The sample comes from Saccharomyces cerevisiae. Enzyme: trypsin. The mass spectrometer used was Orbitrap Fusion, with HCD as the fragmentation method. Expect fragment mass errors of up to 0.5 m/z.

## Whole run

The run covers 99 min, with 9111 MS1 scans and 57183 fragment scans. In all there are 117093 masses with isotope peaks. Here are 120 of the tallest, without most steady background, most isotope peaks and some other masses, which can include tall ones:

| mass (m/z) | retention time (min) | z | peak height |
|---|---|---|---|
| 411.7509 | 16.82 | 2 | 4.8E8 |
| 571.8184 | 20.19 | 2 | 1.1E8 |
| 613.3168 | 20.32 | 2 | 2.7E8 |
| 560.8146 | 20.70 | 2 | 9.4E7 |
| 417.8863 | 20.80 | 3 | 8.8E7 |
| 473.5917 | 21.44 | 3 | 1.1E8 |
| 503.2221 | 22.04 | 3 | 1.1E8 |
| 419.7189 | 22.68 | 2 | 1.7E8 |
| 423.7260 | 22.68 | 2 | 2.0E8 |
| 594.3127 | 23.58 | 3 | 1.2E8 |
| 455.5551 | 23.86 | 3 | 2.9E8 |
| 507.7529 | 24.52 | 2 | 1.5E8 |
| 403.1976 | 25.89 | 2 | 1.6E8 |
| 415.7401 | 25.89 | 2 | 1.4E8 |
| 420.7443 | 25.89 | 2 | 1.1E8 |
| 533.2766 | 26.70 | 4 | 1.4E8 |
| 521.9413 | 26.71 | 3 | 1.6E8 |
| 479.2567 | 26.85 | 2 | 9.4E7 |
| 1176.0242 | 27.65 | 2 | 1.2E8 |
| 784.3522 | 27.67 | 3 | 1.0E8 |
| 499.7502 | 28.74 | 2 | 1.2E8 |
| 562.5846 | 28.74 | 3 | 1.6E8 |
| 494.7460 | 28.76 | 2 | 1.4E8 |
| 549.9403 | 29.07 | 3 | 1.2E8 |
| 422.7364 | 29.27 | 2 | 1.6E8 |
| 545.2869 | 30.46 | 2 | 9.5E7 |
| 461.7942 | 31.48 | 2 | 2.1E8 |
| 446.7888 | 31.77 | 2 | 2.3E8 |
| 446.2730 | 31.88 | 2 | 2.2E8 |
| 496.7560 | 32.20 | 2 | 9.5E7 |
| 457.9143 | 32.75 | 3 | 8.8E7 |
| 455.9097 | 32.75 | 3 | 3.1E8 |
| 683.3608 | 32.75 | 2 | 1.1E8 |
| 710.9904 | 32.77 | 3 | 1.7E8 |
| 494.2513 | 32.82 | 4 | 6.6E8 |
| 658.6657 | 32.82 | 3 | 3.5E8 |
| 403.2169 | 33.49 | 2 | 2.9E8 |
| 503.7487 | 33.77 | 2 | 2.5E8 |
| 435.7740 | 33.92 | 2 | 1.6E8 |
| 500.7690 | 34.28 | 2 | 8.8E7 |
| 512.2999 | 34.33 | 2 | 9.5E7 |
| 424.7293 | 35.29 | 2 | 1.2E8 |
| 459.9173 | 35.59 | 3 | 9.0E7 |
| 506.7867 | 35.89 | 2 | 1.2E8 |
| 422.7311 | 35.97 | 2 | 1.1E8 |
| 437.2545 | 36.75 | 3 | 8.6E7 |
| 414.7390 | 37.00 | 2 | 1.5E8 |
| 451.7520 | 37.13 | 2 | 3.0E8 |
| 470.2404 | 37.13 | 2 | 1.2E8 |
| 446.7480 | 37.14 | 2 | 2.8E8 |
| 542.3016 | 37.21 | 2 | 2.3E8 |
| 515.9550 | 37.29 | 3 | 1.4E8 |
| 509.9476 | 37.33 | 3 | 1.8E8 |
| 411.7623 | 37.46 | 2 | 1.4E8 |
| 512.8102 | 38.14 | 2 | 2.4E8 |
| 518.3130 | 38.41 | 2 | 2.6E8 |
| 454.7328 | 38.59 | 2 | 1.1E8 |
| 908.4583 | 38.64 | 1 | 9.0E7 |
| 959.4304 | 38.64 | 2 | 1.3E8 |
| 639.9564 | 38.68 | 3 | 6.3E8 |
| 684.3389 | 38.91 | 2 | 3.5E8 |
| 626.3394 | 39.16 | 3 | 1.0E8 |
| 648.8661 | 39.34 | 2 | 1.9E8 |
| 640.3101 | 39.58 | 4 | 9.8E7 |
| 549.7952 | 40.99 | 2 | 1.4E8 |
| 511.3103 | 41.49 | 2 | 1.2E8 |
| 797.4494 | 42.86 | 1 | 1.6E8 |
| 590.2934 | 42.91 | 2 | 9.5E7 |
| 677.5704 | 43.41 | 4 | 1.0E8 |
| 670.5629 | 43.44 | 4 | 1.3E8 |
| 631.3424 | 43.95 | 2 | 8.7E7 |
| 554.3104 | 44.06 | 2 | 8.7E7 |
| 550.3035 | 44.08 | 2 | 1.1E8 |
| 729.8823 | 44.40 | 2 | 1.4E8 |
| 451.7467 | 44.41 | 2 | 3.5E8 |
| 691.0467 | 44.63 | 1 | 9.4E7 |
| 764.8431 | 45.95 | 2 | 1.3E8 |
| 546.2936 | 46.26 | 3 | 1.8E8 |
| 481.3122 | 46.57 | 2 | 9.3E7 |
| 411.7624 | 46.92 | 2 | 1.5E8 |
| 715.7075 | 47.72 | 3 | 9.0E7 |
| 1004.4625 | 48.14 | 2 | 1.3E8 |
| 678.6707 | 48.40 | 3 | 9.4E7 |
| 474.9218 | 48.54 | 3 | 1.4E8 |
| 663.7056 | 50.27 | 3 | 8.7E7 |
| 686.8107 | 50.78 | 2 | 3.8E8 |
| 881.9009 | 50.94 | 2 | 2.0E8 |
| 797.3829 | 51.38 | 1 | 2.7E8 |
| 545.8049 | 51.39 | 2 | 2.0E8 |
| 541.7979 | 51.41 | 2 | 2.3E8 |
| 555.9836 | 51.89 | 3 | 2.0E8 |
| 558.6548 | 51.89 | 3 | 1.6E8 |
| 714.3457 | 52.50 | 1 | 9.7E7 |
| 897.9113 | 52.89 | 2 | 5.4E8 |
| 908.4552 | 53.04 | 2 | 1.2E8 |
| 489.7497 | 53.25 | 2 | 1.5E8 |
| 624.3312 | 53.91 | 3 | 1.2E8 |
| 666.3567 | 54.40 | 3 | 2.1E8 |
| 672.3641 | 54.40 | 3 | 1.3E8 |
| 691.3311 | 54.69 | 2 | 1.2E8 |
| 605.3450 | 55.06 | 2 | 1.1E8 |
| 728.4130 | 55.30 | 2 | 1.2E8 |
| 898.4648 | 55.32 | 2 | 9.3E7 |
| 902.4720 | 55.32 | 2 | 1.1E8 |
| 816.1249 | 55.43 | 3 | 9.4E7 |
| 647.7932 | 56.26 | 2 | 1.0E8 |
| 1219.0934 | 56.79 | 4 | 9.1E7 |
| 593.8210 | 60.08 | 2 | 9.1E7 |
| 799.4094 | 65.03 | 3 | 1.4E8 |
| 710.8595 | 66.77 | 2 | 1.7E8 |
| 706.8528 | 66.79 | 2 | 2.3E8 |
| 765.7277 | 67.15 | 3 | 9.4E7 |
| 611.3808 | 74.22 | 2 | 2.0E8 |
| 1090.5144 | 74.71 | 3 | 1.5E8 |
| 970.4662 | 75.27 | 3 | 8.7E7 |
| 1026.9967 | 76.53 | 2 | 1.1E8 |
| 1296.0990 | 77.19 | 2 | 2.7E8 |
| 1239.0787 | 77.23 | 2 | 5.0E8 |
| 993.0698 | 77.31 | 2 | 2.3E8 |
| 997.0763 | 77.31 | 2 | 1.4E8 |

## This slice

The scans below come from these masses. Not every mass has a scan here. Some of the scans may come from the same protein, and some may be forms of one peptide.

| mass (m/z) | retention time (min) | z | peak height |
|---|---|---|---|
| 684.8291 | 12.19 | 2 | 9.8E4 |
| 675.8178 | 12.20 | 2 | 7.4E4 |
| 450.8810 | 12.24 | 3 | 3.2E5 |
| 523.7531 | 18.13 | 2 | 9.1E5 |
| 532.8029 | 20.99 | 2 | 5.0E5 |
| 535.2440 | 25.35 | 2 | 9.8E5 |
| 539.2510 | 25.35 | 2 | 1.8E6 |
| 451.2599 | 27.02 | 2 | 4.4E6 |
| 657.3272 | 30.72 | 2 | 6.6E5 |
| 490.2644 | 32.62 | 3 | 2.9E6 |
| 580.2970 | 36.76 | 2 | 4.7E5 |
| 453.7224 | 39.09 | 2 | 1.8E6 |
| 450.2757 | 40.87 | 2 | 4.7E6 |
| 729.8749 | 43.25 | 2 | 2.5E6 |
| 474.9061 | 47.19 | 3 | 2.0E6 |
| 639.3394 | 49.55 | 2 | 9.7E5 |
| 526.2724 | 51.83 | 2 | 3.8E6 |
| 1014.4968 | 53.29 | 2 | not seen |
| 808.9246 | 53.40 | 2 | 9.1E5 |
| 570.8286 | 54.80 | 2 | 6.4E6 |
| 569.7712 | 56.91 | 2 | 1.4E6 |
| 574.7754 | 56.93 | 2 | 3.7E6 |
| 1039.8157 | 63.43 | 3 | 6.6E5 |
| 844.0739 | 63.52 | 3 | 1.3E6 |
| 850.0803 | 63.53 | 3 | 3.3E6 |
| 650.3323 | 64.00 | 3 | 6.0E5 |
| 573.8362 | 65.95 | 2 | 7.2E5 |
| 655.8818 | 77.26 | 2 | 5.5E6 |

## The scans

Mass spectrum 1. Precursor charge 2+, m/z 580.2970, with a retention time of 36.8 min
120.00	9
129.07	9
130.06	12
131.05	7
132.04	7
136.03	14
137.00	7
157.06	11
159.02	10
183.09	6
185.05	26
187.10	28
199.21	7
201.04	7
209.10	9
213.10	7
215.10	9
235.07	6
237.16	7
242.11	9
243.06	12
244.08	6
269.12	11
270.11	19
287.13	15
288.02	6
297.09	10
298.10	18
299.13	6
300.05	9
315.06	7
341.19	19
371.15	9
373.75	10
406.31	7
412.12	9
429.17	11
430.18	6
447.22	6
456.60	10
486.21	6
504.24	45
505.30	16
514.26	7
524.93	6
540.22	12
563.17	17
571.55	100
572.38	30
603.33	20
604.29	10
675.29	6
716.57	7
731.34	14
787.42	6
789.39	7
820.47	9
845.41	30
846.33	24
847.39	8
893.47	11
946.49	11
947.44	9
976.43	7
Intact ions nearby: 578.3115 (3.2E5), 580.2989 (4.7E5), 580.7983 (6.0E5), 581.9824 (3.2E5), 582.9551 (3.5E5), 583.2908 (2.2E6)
Fragment matches:
immonium Y 136.03
immonium W 159.02
y1 185.05
a2 287.13
b2-H2O 297.09
b2-NH3 298.10
b2 315.06
y3 341.19
b3-NH3 412.12
b3 429.17
y4-H2O 486.21
y4 504.24
y4 isotope 505.30
b4-NH3 540.22
precursor-H2O^2 571.55
y5 603.33
y5 isotope 604.29
y6 731.34
y7 845.41
Assignment: QWNQVYGVR[Label:13C(6)15N(4)]
Probability correct: 99%
Competing matches: none in contention

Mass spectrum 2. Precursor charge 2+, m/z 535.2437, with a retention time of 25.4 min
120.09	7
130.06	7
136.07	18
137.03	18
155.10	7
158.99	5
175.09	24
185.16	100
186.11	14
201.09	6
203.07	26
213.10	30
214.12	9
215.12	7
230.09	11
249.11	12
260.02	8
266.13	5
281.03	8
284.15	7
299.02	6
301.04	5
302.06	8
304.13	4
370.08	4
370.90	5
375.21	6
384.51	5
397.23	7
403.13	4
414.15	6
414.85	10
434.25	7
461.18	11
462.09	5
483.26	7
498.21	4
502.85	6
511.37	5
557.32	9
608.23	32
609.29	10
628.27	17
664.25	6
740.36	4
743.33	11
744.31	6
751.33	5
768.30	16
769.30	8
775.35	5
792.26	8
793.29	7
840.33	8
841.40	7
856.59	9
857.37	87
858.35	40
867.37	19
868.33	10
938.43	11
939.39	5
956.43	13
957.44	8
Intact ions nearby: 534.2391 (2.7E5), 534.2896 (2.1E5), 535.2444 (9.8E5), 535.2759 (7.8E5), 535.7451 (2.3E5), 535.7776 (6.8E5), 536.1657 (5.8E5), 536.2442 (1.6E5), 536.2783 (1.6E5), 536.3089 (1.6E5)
Fragment matches:
y1-NH3 130.06
immonium Y 136.07
a2 175.09
b2-H2O 185.16
b2 203.07
b3-H2O 284.15
b3 302.06
y3 397.23
y4 511.37
y5 608.23
y5 isotope 609.29
y6-NH3 751.33
y6 768.30
y6 isotope 769.30
y7 867.37
y7 isotope 868.33
y8 938.43
y8 isotope 939.39
Assignment: MAVC[Carbamidomethyl]PNYSK
Probability correct: 99%
Competing matches: none in contention

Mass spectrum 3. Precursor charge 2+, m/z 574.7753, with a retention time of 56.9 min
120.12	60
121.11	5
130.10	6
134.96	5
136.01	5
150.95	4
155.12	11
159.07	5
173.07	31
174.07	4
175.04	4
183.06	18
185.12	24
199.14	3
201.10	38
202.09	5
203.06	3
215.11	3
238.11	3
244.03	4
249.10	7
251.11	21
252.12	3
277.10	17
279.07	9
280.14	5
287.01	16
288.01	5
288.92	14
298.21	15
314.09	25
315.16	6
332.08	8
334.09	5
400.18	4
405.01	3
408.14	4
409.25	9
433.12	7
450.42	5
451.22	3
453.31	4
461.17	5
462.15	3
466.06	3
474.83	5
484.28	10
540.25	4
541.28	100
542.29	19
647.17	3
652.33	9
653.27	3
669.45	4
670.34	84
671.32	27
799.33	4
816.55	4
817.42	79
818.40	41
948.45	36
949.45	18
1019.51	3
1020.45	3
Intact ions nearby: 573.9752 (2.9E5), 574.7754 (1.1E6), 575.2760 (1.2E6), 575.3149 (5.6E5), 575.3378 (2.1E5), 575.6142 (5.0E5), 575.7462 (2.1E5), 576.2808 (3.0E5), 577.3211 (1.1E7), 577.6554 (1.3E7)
Fragment matches:
immonium F 120.12
immonium W 159.07
a2 173.07
b2-H2O 183.06
y1 185.12
b2 201.10
y2 298.21
b3-H2O 314.09
b3 332.08
y6^2 409.25
b4-H2O 461.17
y7^2 474.83
y3 484.28
y4 541.28
y4 isotope 542.29
b6-H2O 647.17
y5-H2O 652.33
y5 670.34
y5 isotope 671.32
y6-H2O 799.33
y6 817.42
y6 isotope 818.40
y7 948.45
y7 isotope 949.45
y8 1019.51
Assignment: EAMFEGWIR[Label:13C(6)15N(4)]
Probability correct: 99%
Competing matches: none in contention

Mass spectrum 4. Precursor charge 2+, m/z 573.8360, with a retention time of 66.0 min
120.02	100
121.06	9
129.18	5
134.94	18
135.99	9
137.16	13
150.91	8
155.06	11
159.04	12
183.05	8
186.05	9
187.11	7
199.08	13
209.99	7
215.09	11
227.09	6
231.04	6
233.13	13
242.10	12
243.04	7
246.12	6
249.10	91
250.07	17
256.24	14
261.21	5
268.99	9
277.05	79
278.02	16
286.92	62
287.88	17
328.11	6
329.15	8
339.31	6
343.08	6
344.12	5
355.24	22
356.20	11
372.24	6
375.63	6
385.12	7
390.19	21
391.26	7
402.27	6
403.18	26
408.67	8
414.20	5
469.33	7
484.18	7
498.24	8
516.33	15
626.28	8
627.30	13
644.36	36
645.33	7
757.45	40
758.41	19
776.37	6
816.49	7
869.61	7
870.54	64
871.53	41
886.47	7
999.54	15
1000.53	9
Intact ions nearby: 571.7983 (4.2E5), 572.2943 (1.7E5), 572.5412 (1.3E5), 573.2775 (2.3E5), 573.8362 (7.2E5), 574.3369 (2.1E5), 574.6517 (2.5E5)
Fragment matches:
y1-H2O 137.16
y1 155.06
a2 249.10
y2 256.24
b2 277.05
b3-H2O 372.24
y3-H2O 385.12
b3 390.19
b3 isotope 391.26
y3 403.18
y4-H2O 498.24
y4 516.33
y5-H2O 626.28
y5-NH3 627.30
y5 644.36
y5 isotope 645.33
y6 757.45
y6 isotope 758.41
y7 870.54
y7 isotope 871.53
y8 999.54
y8 isotope 1000.53
Assignment: FELIQIFTK[Label:13C(6)15N(2)]
Probability correct: 99%
Competing matches: none in contention

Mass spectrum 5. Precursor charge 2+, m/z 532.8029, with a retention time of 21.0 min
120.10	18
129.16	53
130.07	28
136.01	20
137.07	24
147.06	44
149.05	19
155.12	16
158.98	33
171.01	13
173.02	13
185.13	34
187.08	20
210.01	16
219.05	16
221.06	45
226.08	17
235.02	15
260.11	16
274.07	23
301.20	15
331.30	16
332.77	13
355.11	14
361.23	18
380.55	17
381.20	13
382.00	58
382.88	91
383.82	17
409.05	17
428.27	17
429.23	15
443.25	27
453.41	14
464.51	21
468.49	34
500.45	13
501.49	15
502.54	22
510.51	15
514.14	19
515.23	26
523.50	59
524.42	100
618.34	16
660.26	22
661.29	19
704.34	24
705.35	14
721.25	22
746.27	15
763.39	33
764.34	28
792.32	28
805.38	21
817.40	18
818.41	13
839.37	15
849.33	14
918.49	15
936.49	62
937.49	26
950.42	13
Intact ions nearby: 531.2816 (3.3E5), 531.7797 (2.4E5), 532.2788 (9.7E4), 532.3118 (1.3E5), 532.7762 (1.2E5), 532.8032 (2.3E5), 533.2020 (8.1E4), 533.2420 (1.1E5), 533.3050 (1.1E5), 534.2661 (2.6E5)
Fragment matches:
y1-H2O 129.16
immonium Y 136.01
y1 147.06
b2 226.08
y2 260.11
b3 355.11
y3 361.23
y4-NH3 443.25
precursor-H2O^2 523.50
b6 704.34
b6 isotope 705.35
b7 805.38
y7 839.37
b8 918.49
y8 936.49
y8 isotope 937.49
Assignment: KPESYVTIK
Probability correct: 99%
Competing matches: none in contention

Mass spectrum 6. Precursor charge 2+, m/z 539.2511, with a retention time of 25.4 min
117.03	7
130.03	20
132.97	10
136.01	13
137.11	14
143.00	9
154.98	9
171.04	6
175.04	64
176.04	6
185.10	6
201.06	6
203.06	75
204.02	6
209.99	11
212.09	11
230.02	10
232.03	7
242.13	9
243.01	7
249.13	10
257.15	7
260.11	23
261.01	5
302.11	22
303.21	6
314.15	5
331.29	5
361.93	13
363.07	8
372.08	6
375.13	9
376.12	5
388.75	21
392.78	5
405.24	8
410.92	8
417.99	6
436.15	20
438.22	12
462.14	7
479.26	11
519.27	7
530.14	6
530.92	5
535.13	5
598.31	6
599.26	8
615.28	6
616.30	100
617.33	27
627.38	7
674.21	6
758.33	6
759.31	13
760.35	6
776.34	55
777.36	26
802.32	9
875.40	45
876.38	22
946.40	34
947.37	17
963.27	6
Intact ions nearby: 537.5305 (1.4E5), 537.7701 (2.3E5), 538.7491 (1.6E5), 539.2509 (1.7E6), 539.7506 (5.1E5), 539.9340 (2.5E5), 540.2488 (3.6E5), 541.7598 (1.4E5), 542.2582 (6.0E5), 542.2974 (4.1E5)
Relative to scan 2, this peptide measures about 8.01 Da heavier. Recurring here: that scan's b2 and b3. Moved by the same mass: that scan's y3 to 405.24, y4 to 519.27, y5 to 616.30, y6 to 776.34, y7 to 875.40.
Fragment matches:
immonium Y 136.01
y1-H2O 137.11
y1 154.98
a2 175.04
b2-H2O 185.10
b2 203.06
y2 242.13
y4^2 260.11
b3 302.11
y6^2 388.75
y3 405.24
y7^2 438.22
b4 462.14
y4 519.27
y5-H2O 598.31
y5-NH3 599.26
y5 616.30
y5 isotope 617.33
y6-H2O 758.33
y6-NH3 759.31
y6-NH3 isotope 760.35
y6 776.34
y6 isotope 777.36
y7 875.40
y7 isotope 876.38
y8 946.40
y8 isotope 947.37
Assignment: MAVC[Carbamidomethyl]PNYSK[Label:13C(6)15N(2)]
Probability correct: 99%
Competing matches: none in contention

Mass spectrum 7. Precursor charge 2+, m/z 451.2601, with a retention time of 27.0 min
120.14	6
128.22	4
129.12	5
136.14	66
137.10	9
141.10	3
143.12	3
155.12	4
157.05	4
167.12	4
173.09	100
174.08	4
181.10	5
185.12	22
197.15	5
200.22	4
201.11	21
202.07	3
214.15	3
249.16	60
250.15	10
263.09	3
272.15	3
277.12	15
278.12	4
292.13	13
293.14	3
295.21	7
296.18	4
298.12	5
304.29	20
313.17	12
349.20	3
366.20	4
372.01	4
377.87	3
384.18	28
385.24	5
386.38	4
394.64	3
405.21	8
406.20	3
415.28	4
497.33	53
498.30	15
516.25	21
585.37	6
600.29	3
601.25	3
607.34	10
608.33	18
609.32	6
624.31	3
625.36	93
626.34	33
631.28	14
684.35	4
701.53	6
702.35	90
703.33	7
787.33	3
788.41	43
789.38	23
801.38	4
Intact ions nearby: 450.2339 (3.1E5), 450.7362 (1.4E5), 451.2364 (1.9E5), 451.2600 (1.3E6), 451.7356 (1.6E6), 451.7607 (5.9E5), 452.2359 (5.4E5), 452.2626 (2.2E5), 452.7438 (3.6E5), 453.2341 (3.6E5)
Fragment matches:
immonium Y 136.14
y1-H2O 167.12
y1 185.12
a2 249.16
b2 277.12
y2-H2O 295.21
y2 313.17
y3-H2O 366.20
y3 384.18
y3 isotope 385.24
b3 405.21
y4 497.33
y4 isotope 498.30
y5-H2O 607.34
y5-NH3 608.33
y5-NH3 isotope 609.32
y5 625.36
y5 isotope 626.34
y6 788.41
y6 isotope 789.38
Assignment: IYQLAQR[Label:13C(6)15N(4)]
Probability correct: 99%
Competing matches: none in contention

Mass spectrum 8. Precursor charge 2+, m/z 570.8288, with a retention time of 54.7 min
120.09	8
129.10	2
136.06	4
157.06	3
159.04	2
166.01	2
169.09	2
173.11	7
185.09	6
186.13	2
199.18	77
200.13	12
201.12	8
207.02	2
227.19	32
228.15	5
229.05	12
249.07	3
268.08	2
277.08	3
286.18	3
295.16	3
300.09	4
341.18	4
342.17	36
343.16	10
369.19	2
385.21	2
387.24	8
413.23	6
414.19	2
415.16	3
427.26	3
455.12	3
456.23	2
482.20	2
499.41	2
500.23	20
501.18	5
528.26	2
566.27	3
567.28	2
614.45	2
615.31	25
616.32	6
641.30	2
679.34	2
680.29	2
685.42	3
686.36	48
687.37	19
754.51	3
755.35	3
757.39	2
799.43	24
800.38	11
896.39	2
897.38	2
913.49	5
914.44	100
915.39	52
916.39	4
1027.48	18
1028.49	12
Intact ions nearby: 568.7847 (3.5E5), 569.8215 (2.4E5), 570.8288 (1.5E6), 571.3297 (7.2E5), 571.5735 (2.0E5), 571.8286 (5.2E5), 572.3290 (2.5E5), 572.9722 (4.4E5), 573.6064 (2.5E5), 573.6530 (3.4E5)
Fragment matches:
y1 185.09
a2 199.18
b2 227.19
y2 286.18
b3 342.17
y3-H2O 369.19
y3 387.24
a4 427.26
b4 455.12
y4 500.23
y4 isotope 501.18
y5 615.31
y5 isotope 616.32
b6 641.30
y6 686.36
y6 isotope 687.37
b7 754.51
y7 799.43
y7 isotope 800.38
y8-H2O 896.39
y8 914.44
y8 isotope 915.39
y9 1027.48
y9 isotope 1028.49
Assignment: ILDLADITTR[Label:13C(6)15N(4)]
Probability correct: 99%
Competing matches: none in contention

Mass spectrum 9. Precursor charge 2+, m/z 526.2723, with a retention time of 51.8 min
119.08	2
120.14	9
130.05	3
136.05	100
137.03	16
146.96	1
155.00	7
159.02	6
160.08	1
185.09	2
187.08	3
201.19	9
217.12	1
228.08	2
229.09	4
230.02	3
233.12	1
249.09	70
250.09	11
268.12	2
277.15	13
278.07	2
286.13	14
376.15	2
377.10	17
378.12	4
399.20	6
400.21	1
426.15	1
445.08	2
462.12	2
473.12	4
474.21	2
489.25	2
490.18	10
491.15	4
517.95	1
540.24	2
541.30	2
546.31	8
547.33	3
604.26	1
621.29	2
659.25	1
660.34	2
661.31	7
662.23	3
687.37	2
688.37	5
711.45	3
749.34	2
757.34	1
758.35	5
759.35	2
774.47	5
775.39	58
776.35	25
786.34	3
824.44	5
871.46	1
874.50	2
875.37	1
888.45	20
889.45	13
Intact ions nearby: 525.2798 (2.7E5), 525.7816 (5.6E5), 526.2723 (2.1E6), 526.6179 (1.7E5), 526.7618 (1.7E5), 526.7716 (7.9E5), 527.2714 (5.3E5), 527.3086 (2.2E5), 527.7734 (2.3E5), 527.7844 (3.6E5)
Fragment matches:
immonium F 120.14
y1 155.00
a2 249.09
y2-H2O 268.12
b2 277.15
y2 286.13
y3 399.20
y3 isotope 400.21
b4-NH3 489.25
y4 546.31
y4 isotope 547.33
y5 661.31
y5 isotope 662.23
b6-NH3 749.34
y6-NH3 758.35
y6-NH3 isotope 759.35
y6 775.39
y6 isotope 776.35
y7 888.45
y7 isotope 889.45
Assignment: YLNDFLMK[Label:13C(6)15N(2)]
Probability correct: 99%
Competing matches: none in contention

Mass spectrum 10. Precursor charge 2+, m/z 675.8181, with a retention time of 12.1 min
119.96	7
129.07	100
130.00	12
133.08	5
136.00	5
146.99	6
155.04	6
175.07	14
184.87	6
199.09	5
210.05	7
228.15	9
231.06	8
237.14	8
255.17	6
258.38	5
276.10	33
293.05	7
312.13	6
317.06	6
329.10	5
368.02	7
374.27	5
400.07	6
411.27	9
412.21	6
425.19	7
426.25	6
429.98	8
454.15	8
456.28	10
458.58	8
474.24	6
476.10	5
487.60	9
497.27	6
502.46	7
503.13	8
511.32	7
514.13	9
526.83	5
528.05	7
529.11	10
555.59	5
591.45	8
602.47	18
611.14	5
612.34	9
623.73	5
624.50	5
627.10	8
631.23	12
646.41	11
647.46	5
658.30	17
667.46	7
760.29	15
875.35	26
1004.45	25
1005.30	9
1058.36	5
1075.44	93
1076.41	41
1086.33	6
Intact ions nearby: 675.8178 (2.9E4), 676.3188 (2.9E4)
Fragment matches:
y1 175.07
b2 276.10
b3-H2O 329.10
y3 374.27
b4 476.10
y4 503.13
y10^2 602.47
y5 631.23
y6 760.29
y7 875.35
y8 1004.45
y8 isotope 1005.30
y9-NH3 1058.36
y9 1075.44
y9 isotope 1076.41
Assignment: FKAEDEQEAQR
Probability correct: 99%
Competing matches: none in contention

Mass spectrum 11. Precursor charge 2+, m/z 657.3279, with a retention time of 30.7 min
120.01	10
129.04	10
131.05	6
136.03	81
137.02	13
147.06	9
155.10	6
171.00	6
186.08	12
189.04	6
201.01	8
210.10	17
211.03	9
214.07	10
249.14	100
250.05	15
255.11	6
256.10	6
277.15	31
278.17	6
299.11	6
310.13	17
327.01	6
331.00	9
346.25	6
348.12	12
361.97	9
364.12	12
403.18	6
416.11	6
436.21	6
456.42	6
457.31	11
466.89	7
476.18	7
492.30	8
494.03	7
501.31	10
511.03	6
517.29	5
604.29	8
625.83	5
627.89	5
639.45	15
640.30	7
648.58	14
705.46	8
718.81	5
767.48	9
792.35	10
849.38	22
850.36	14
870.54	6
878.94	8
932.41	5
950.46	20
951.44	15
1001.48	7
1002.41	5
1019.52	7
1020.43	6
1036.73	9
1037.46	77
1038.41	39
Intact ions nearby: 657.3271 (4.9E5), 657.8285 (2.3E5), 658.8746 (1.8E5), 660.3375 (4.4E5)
Fragment matches:
immonium F 120.01
y1 155.10
a2 249.14
y2 256.10
b2 277.15
b3-H2O 346.25
b3 364.12
y3 403.18
y4 517.29
y5 604.29
precursor-H2O^2 648.58
y6 705.46
y7 792.35
y8 849.38
y8 isotope 850.36
y9-H2O 932.41
y9 950.46
y9 isotope 951.44
y10-H2O 1019.52
y10 1037.46
y10 isotope 1038.41
Assignment: YLSTGSTSNFTK[Label:13C(6)15N(2)]
Probability correct: 99%
Competing matches: none in contention

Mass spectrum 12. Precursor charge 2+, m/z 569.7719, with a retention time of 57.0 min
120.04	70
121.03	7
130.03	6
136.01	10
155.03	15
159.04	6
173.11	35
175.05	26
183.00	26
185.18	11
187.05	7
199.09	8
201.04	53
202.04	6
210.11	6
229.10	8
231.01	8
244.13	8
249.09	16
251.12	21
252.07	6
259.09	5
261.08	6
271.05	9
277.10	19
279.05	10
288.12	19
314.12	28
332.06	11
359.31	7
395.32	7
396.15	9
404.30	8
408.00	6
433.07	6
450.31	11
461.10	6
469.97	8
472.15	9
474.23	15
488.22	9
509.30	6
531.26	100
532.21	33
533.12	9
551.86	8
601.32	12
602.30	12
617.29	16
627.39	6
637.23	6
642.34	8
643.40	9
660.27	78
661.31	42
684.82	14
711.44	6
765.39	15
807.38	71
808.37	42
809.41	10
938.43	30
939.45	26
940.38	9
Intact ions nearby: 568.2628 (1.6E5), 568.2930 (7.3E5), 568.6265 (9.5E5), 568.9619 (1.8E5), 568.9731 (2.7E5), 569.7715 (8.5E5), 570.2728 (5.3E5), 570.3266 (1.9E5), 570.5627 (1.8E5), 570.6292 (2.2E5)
Compared with scan 3, this peptide measures about 10.01 Da lighter. Shared peaks include scan 3's b2 and b3. Moved by the same mass: scan 3's y1 to 175.05, y2 to 288.12, y3 to 474.23, y4 to 531.26, y5 to 660.27.
Fragment matches:
immonium F 120.04
immonium W 159.04
a2 173.11
y1 175.05
b2-H2O 183.00
b2 201.04
y2-NH3 271.05
y2 288.12
b3-H2O 314.12
b3 332.06
y6^2 404.30
b4-H2O 461.10
y3 474.23
y4 531.26
y4 isotope 532.21
a6 637.23
y5-H2O 642.34
y5 660.27
y5 isotope 661.31
y6 807.38
y6 isotope 808.37
y7 938.43
Assignment: EAMFEGWIR
Probability correct: 99%
Competing matches: none in contention

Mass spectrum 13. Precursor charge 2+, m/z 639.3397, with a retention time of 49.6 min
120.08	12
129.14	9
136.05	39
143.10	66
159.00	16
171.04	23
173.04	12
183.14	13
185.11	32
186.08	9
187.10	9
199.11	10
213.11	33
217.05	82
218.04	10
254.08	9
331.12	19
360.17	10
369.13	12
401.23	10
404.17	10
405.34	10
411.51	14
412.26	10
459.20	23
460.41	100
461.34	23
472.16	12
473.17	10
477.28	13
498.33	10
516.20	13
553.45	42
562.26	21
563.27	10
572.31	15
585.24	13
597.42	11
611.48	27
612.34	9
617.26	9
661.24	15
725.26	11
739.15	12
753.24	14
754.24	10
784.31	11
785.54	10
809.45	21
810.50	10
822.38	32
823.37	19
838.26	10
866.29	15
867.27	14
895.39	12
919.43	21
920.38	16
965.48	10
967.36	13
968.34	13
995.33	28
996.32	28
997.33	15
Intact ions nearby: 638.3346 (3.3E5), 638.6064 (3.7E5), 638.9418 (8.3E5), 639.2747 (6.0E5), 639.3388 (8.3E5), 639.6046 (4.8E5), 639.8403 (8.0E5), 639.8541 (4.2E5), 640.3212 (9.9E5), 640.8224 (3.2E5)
Fragment matches:
y1 120.08
immonium Y 136.05
a2 185.11
b2 213.11
y2 217.05
y3 331.12
y4 or b4-H2O 459.20
b4 477.28
y5 516.20
a5 562.26
b5-H2O 572.31
y6 617.26
y8-NH3 784.31
Assignment: VLYTIATGQNPT
Probability correct: 99%
Competing matches: none in contention

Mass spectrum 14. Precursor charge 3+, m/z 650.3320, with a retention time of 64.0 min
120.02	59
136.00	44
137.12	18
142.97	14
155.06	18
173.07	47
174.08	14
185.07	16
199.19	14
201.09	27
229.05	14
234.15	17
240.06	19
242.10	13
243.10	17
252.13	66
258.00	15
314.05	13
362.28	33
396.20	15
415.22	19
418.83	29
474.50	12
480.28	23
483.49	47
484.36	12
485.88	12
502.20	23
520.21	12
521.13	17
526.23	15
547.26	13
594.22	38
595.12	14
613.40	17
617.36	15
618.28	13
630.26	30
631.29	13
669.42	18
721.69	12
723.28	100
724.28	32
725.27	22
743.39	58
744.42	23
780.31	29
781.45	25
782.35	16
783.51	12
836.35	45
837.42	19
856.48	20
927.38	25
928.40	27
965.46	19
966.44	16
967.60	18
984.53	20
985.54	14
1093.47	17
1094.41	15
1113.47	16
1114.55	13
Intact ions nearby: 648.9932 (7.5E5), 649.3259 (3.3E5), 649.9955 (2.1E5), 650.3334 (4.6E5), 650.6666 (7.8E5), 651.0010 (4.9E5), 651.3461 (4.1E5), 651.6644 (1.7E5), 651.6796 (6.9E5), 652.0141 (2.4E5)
Fragment matches:
immonium Y 136.00
y1 155.06
y2-H2O or b2-H2O 234.15
y2 or b2 252.13
b6^2 362.28
y3 415.22
b7^2 418.83
b4 480.28
b8^2 483.49
y4 502.20
b9^2 547.26
b5 594.22
b5 isotope 595.12
y5 630.26
y5 isotope 631.29
b6 723.28
b6 isotope 724.28
y6 743.39
y6 isotope 744.42
b7 836.35
b7 isotope 837.42
y7 856.48
b8 965.46
y8 984.53
y8 isotope 985.54
b9 1093.47
b9 isotope 1094.41
y9 1113.47
y9 isotope 1114.55
Assignment: HNDLNELEQLLQSYPK[Label:13C(6)15N(2)]
Probability correct: 99%
Competing matches: none in contention

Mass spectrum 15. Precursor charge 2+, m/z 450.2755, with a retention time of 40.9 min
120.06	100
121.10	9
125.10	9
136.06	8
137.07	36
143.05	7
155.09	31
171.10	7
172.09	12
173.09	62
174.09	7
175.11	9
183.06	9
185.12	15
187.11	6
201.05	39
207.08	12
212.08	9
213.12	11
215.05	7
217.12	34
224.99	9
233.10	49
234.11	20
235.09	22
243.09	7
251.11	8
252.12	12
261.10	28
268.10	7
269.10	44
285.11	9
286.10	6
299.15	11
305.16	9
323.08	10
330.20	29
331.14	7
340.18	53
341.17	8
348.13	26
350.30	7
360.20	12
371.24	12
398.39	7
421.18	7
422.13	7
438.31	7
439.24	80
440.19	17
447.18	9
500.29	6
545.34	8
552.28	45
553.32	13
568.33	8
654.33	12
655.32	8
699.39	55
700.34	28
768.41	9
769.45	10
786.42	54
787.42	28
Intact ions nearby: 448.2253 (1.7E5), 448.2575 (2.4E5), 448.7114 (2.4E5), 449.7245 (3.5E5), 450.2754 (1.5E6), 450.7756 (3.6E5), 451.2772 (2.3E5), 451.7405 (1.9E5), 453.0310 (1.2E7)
Fragment matches:
immonium F 120.06
y1-H2O 137.07
y1 155.09
a2 173.09
b2-H2O 183.06
b2 201.05
y2-H2O 251.11
y2-NH3 252.12
y2 269.10
b3-H2O 330.20
y3 340.18
b3 348.13
y6^2 350.30
y4-H2O 421.18
y4-NH3 422.13
y4 439.24
y4 isotope 440.19
y5 552.28
y5 isotope 553.32
y6 699.39
y6 isotope 700.34
y7-H2O 768.41
y7 786.42
y7 isotope 787.42
Assignment: LSFIVANK[Label:13C(6)15N(2)]
Probability correct: 99%
Competing matches: none in contention

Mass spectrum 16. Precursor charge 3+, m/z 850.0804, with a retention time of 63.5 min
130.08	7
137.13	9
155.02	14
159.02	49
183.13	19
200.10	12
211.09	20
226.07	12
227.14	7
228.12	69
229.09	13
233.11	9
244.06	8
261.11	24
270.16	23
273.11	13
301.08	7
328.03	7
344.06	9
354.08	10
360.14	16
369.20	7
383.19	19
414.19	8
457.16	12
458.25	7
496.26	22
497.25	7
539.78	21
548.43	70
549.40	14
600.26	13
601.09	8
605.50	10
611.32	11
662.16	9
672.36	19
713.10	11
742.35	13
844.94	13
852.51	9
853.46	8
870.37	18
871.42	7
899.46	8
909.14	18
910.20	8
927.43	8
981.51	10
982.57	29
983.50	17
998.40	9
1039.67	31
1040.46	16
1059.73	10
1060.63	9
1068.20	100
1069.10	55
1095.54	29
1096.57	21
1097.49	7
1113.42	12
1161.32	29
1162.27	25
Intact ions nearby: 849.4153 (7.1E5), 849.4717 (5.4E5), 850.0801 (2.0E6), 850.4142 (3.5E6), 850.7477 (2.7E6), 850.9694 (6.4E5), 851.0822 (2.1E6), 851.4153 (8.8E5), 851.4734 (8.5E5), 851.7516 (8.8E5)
Fragment matches:
y1-H2O 137.13
y1 155.02
immonium W 159.02
a2 200.10
b2-NH3 211.09
b2 228.12
y2 270.16
y3 383.19
b3 414.19
y4 496.26
y4 isotope 497.25
y9^2 548.43
y5 611.32
y6 742.35
y7 870.37
y7 isotope 871.42
y15^2 909.14
y16^2 982.57
y8 998.40
y17^2 1039.67
y18^2 1068.20
y9 1095.54
y9 isotope 1096.57
y19^2 1161.32
Assignment: INWGNFDR[Label:13C(6)15N(4)]PDDLPQQMDILDK[Label:13C(6)15N(2)]
Probability correct: 99%
Competing matches: none in contention

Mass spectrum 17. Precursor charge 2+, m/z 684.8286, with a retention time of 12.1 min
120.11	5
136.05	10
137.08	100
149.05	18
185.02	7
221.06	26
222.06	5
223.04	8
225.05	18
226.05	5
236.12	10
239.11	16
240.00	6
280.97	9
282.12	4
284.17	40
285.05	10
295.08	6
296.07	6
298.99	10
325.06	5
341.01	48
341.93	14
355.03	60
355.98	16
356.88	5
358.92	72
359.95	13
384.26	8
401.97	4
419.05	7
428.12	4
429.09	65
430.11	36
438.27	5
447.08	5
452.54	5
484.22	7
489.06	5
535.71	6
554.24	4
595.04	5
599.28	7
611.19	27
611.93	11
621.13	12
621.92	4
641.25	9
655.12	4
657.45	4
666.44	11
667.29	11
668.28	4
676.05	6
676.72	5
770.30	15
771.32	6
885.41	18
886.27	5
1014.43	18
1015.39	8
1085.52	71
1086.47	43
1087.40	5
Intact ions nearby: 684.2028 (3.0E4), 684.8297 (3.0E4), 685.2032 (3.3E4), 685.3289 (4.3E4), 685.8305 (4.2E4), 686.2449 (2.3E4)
Fragment matches:
y1 185.02
b2 284.17
y2-H2O 295.08
b3 355.03
b3 isotope 355.98
y3 384.26
b4 484.22
b5 599.28
y10^2 611.19
y5 641.25
y6 770.30
y6 isotope 771.32
y7 885.41
y7 isotope 886.27
y8 1014.43
y8 isotope 1015.39
y9 1085.52
y9 isotope 1086.47
Assignment: FK[Label:13C(6)15N(2)]AEDEQEAQR[Label:13C(6)15N(4)]
Probability correct: 99%
Competing matches: none in contention

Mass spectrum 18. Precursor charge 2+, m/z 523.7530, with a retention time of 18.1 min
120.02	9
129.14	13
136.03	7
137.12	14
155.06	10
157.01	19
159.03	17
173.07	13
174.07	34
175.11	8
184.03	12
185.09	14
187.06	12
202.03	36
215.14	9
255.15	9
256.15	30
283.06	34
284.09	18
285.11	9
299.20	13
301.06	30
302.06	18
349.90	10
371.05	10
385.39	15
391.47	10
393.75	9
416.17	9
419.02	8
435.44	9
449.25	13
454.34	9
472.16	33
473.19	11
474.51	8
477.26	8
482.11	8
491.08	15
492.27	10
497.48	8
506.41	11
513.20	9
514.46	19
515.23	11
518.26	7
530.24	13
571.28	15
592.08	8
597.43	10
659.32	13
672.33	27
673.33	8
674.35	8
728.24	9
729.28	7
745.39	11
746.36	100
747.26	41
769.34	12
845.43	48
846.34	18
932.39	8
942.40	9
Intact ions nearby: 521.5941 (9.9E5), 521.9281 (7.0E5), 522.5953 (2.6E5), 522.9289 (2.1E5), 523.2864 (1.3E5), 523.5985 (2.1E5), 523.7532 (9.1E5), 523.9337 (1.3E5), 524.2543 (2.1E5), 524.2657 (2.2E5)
Fragment matches:
immonium F 120.02
y1-H2O 137.12
y1 155.06
a2 174.07
b2-H2O 184.03
b2-NH3 185.09
b2 202.03
b3-H2O 283.06
b3 301.06
b4-NH3 371.05
y3 416.17
y4-NH3 513.20
y4 530.24
y5 659.32
b7-NH3 728.24
b7 745.39
y6 746.36
y6 isotope 747.26
y7 845.43
y7 isotope 846.34
y8 932.39
Assignment: NSVSENNFK[Label:13C(6)15N(2)]
Probability correct: 99%
Competing matches: none in contention

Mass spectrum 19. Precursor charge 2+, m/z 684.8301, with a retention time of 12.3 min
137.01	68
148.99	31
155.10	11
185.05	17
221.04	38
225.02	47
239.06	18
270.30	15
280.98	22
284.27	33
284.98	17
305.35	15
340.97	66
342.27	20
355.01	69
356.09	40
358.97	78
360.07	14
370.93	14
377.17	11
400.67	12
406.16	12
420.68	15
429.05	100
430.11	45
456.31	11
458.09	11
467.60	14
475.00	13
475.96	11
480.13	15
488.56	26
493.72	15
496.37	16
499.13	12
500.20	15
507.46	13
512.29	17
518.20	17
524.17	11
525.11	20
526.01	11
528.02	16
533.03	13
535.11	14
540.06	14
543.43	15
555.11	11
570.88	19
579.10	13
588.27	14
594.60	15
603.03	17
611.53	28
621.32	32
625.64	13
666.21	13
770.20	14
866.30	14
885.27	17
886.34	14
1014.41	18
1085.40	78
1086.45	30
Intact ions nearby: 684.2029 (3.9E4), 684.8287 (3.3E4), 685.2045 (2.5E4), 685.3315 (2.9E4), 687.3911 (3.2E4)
The same precursor as scan 17 and at about the same time. The peaks in common include scan 17's b2, b3, y1, y6, y7, y8, y9 and y10^2.
Fragment matches:
y1 185.05
b2 284.27
b3 355.01
a4 456.31
y9^2 543.43
y10^2 611.53
y6 770.20
y7 885.27
y8 1014.41
y9 1085.40
y9 isotope 1086.45
Assignment: FK[Label:13C(6)15N(2)]AEDEQEAQR[Label:13C(6)15N(4)]
Probability correct: 98%
Competing matches: none in contention

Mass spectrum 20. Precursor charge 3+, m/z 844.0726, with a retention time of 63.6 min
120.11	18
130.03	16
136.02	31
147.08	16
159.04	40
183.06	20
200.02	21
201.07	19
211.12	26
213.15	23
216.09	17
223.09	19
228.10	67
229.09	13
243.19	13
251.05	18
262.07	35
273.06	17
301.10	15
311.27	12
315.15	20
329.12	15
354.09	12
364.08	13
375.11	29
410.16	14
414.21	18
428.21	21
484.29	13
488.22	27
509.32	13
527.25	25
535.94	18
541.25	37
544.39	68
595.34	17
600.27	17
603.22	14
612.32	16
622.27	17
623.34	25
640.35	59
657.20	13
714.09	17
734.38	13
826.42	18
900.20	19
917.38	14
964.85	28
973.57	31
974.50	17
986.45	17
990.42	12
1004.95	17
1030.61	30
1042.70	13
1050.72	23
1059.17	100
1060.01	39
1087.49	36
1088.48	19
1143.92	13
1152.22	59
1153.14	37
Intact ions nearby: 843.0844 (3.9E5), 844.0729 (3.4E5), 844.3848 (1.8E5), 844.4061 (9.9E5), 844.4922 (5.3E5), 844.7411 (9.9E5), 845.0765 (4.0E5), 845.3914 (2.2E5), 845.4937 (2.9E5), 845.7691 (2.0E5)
Compared with scan 16, the neutral mass is about 18.02 Da lighter. Shared peaks include that scan's b2 and b3. Moved by the same mass, divided by the ion's charge: that scan's y15^2 to 900.20, y16^2 to 973.57, y17^2 to 1030.61, y18^2 to 1059.17, y19^2 to 1152.22.
Fragment matches:
immonium F 120.11
y1-NH3 130.03
y1 147.08
immonium W 159.04
a2 200.02
b2 228.10
y2 262.07
y3 375.11
b3 414.21
y4 488.22
y9^2 544.39
y5 603.22
y6 734.38
y15^2 900.20
y16^2 973.57
y8 990.42
y17^2 1030.61
y18^2 1059.17
y9 1087.49
y9 isotope 1088.48
y19^2 1152.22
Assignment: INWGNFDRPDDLPQQMDILDK
Probability correct: 99%
Competing matches: none in contention

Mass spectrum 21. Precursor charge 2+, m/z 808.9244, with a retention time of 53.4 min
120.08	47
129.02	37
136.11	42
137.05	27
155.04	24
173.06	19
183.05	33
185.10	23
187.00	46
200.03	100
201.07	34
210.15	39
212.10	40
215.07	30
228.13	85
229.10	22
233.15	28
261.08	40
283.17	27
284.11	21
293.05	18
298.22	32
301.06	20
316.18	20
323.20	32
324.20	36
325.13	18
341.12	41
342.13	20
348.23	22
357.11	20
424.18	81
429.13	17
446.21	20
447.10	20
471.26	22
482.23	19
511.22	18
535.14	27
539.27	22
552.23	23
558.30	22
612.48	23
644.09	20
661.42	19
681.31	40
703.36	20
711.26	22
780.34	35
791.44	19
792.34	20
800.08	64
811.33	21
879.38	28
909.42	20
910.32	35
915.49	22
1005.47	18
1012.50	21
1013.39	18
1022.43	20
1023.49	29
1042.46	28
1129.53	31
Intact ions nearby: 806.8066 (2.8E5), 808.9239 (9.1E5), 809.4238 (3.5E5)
Fragment matches:
immonium F 120.08
immonium Y 136.11
y1 155.04
a2 200.03
b2-H2O 210.15
y2 212.10
b2 228.13
b3-H2O 323.20
b3-NH3 324.20
b3 341.12
y4 424.18
b4-NH3 471.26
y5 552.23
b5-NH3 558.30
y6 681.31
y7 780.34
precursor-H2O^2 800.08
y8 879.38
y9 1042.46
y10 1129.53
Assignment: QVIFSYVVEQPDGK[Label:13C(6)15N(2)]
Probability correct: 99%
Competing matches: none in contention

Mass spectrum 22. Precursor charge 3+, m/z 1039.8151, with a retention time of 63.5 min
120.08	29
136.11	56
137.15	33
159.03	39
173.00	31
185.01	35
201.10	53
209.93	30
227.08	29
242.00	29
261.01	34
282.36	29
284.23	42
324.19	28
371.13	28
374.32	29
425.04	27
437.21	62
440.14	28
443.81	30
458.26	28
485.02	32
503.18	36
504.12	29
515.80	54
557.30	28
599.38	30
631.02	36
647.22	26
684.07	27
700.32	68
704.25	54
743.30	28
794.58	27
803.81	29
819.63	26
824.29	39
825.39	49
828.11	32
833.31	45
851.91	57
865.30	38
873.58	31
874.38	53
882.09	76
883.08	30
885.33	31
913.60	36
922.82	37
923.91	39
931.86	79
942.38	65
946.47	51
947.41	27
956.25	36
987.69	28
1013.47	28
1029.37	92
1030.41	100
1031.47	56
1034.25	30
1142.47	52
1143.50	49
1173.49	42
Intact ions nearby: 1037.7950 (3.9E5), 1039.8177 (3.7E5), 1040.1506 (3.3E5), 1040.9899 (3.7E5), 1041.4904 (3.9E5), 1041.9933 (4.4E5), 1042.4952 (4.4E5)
Fragment matches:
immonium F 120.08
immonium W 159.03
y6^2 371.13
y3 425.04
b11^2 631.02
y15-H2O^2 819.63
b14^2 824.29
y7 or y15^2 828.11
b15^2 882.09
y8 885.33
b16^2 931.86
y9 942.38
b17^2 987.69
b9-NH3 1013.47
y10 1029.37
b9 1030.41
b9 isotope 1031.47
y11 1142.47
Assignment: INRPAFSDETESNWDVILSGGSNDSMFK selected as M+1
Probability correct: 90%
Competing matches: none in contention

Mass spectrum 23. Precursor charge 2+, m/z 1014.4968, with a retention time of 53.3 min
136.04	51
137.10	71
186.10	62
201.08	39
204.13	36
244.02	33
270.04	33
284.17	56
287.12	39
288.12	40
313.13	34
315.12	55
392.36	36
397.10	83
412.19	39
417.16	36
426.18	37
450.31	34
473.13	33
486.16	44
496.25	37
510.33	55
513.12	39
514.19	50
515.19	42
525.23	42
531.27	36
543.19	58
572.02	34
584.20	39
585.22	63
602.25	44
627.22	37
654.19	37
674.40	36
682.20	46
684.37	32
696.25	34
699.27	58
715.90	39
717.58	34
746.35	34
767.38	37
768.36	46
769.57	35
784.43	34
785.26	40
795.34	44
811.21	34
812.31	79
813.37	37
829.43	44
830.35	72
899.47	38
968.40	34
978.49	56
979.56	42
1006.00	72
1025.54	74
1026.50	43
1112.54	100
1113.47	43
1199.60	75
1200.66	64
Fragment matches:
y1-H2O 137.10
b2 186.10
y2 284.17
b3 287.12
y3 397.10
b5 473.13
y4 510.33
b6-H2O 584.20
b6-NH3 585.22
b6 602.25
b7-NH3 699.27
y6 768.36
b8-NH3 812.31
b8-NH3 isotope 813.37
b8 829.43
y8 968.40
y9 1025.54
y9 isotope 1026.50
y10 1112.54
y10 isotope 1113.47
y11 1199.60
y11 isotope 1200.66
Assignment: ANTGEENISSGTVEEILEK[Label:13C(6)15N(2)]
Probability correct: 99%
Competing matches: none in contention

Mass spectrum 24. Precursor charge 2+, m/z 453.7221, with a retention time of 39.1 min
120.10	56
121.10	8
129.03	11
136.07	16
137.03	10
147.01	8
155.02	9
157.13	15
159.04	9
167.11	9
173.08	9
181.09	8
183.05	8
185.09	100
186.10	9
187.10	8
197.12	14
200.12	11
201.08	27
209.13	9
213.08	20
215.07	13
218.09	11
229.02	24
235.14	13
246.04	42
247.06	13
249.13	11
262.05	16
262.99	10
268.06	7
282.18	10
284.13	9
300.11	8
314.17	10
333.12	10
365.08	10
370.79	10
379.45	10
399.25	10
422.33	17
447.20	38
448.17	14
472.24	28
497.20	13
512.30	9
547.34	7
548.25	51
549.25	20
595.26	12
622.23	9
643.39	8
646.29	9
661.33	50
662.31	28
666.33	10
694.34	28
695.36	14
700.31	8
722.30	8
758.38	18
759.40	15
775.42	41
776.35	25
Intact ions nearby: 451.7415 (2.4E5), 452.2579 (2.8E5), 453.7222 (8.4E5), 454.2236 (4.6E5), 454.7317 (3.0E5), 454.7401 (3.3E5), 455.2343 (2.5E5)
Fragment matches:
immonium F 120.10
y1-H2O 167.11
y1 185.09
a2 218.09
b2-NH3 229.02
b2 246.04
y2 300.11
y3 447.20
y3 isotope 448.17
y4 548.25
y4 isotope 549.25
y5-H2O 643.39
y5 661.33
y5 isotope 662.31
b6 722.30
y6-NH3 758.38
y6 775.42
y6 isotope 776.35
Assignment: MNLTFDR[Label:13C(6)15N(4)]
Probability correct: 99%
Competing matches: none in contention

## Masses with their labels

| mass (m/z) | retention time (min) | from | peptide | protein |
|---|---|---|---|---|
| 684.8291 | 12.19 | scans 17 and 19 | FK[Label:13C(6)15N(2)]AEDEQEAQR[Label:13C(6)15N(4)] | SSA4 |
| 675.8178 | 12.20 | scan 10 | FKAEDEQEAQR | SSA4 |
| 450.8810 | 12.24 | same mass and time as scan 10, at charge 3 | FKAEDEQEAQR | SSA4 |
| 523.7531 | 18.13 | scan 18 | NSVSENNFK[Label:13C(6)15N(2)] | SSA4 |
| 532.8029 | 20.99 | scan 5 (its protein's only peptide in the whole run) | KPESYVTIK | PKC1 (rests on one peptide) |
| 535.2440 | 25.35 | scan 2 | MAVC[Carbamidomethyl]PNYSK | ARO9 |
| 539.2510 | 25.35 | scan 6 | MAVC[Carbamidomethyl]PNYSK[Label:13C(6)15N(2)] | ARO9 |
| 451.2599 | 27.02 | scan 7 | IYQLAQR[Label:13C(6)15N(4)] | ARO9 |
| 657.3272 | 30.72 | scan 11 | YLSTGSTSNFTK[Label:13C(6)15N(2)] | ALG9 |
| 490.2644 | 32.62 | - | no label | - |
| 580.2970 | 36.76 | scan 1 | QWNQVYGVR[Label:13C(6)15N(4)] | ALG9 |
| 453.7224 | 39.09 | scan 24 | MNLTFDR[Label:13C(6)15N(4)] | ARO9 |
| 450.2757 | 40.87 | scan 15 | LSFIVANK[Label:13C(6)15N(2)] | ARO9 |
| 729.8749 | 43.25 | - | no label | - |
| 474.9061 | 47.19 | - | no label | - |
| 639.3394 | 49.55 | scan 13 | VLYTIATGQNPT | ARO9 |
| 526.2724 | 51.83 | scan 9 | YLNDFLMK[Label:13C(6)15N(2)] | ARO9 |
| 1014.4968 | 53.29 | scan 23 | ANTGEENISSGTVEEILEK[Label:13C(6)15N(2)] | LCB4 |
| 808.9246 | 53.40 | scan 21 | QVIFSYVVEQPDGK[Label:13C(6)15N(2)] | NMT1 |
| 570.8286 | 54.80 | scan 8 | ILDLADITTR[Label:13C(6)15N(4)] | ARO9 |
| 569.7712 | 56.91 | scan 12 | EAMFEGWIR | ARO9 |
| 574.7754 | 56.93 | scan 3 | EAMFEGWIR[Label:13C(6)15N(4)] | ARO9 |
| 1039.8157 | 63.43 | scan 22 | INRPAFSDETESNWDVILSGGSNDSMFK selected as M+1 | ARO9 |
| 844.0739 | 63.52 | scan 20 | INWGNFDRPDDLPQQMDILDK | ARO9 |
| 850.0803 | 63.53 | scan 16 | INWGNFDR[Label:13C(6)15N(4)]PDDLPQQMDILDK[Label:13C(6)15N(2)] | ARO9 |
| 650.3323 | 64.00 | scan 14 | HNDLNELEQLLQSYPK[Label:13C(6)15N(2)] | HEM1 |
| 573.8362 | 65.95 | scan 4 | FELIQIFTK[Label:13C(6)15N(2)] | NMT1 |
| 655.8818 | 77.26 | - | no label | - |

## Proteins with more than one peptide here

- Scans 1 and 11: 2 peptides of Alpha-1,2-mannosyltransferase ALG9 (ALG9, P53868). These scans cover residues 160-171 and 532-540 of its 555 residues.
- Scans 2, 3, 6, 7, 8, 9, 12, 13, 15, 16, 20, 22 and 24: 10 peptides of Aromatic amino acid aminotransferase 2 (ARO9, P38840). These scans cover residues 122-149, 187-193, 223-234, 246-252, 291-298, 325-332, 338-347, 377-385, 431-451 and 466-474 of its 513 residues.
- Scans 4 and 21: 2 peptides of Glycylpeptide N-tetradecanoyltransferase (NMT1, P14743). These scans cover residues 283-291 and 309-322 of its 455 residues.
- Scans 10, 17, 18 and 19: 2 peptides of Heat shock protein SSA4 (SSA4, P22202). These scans cover residues 523-533 and 549-557 of its 642 residues.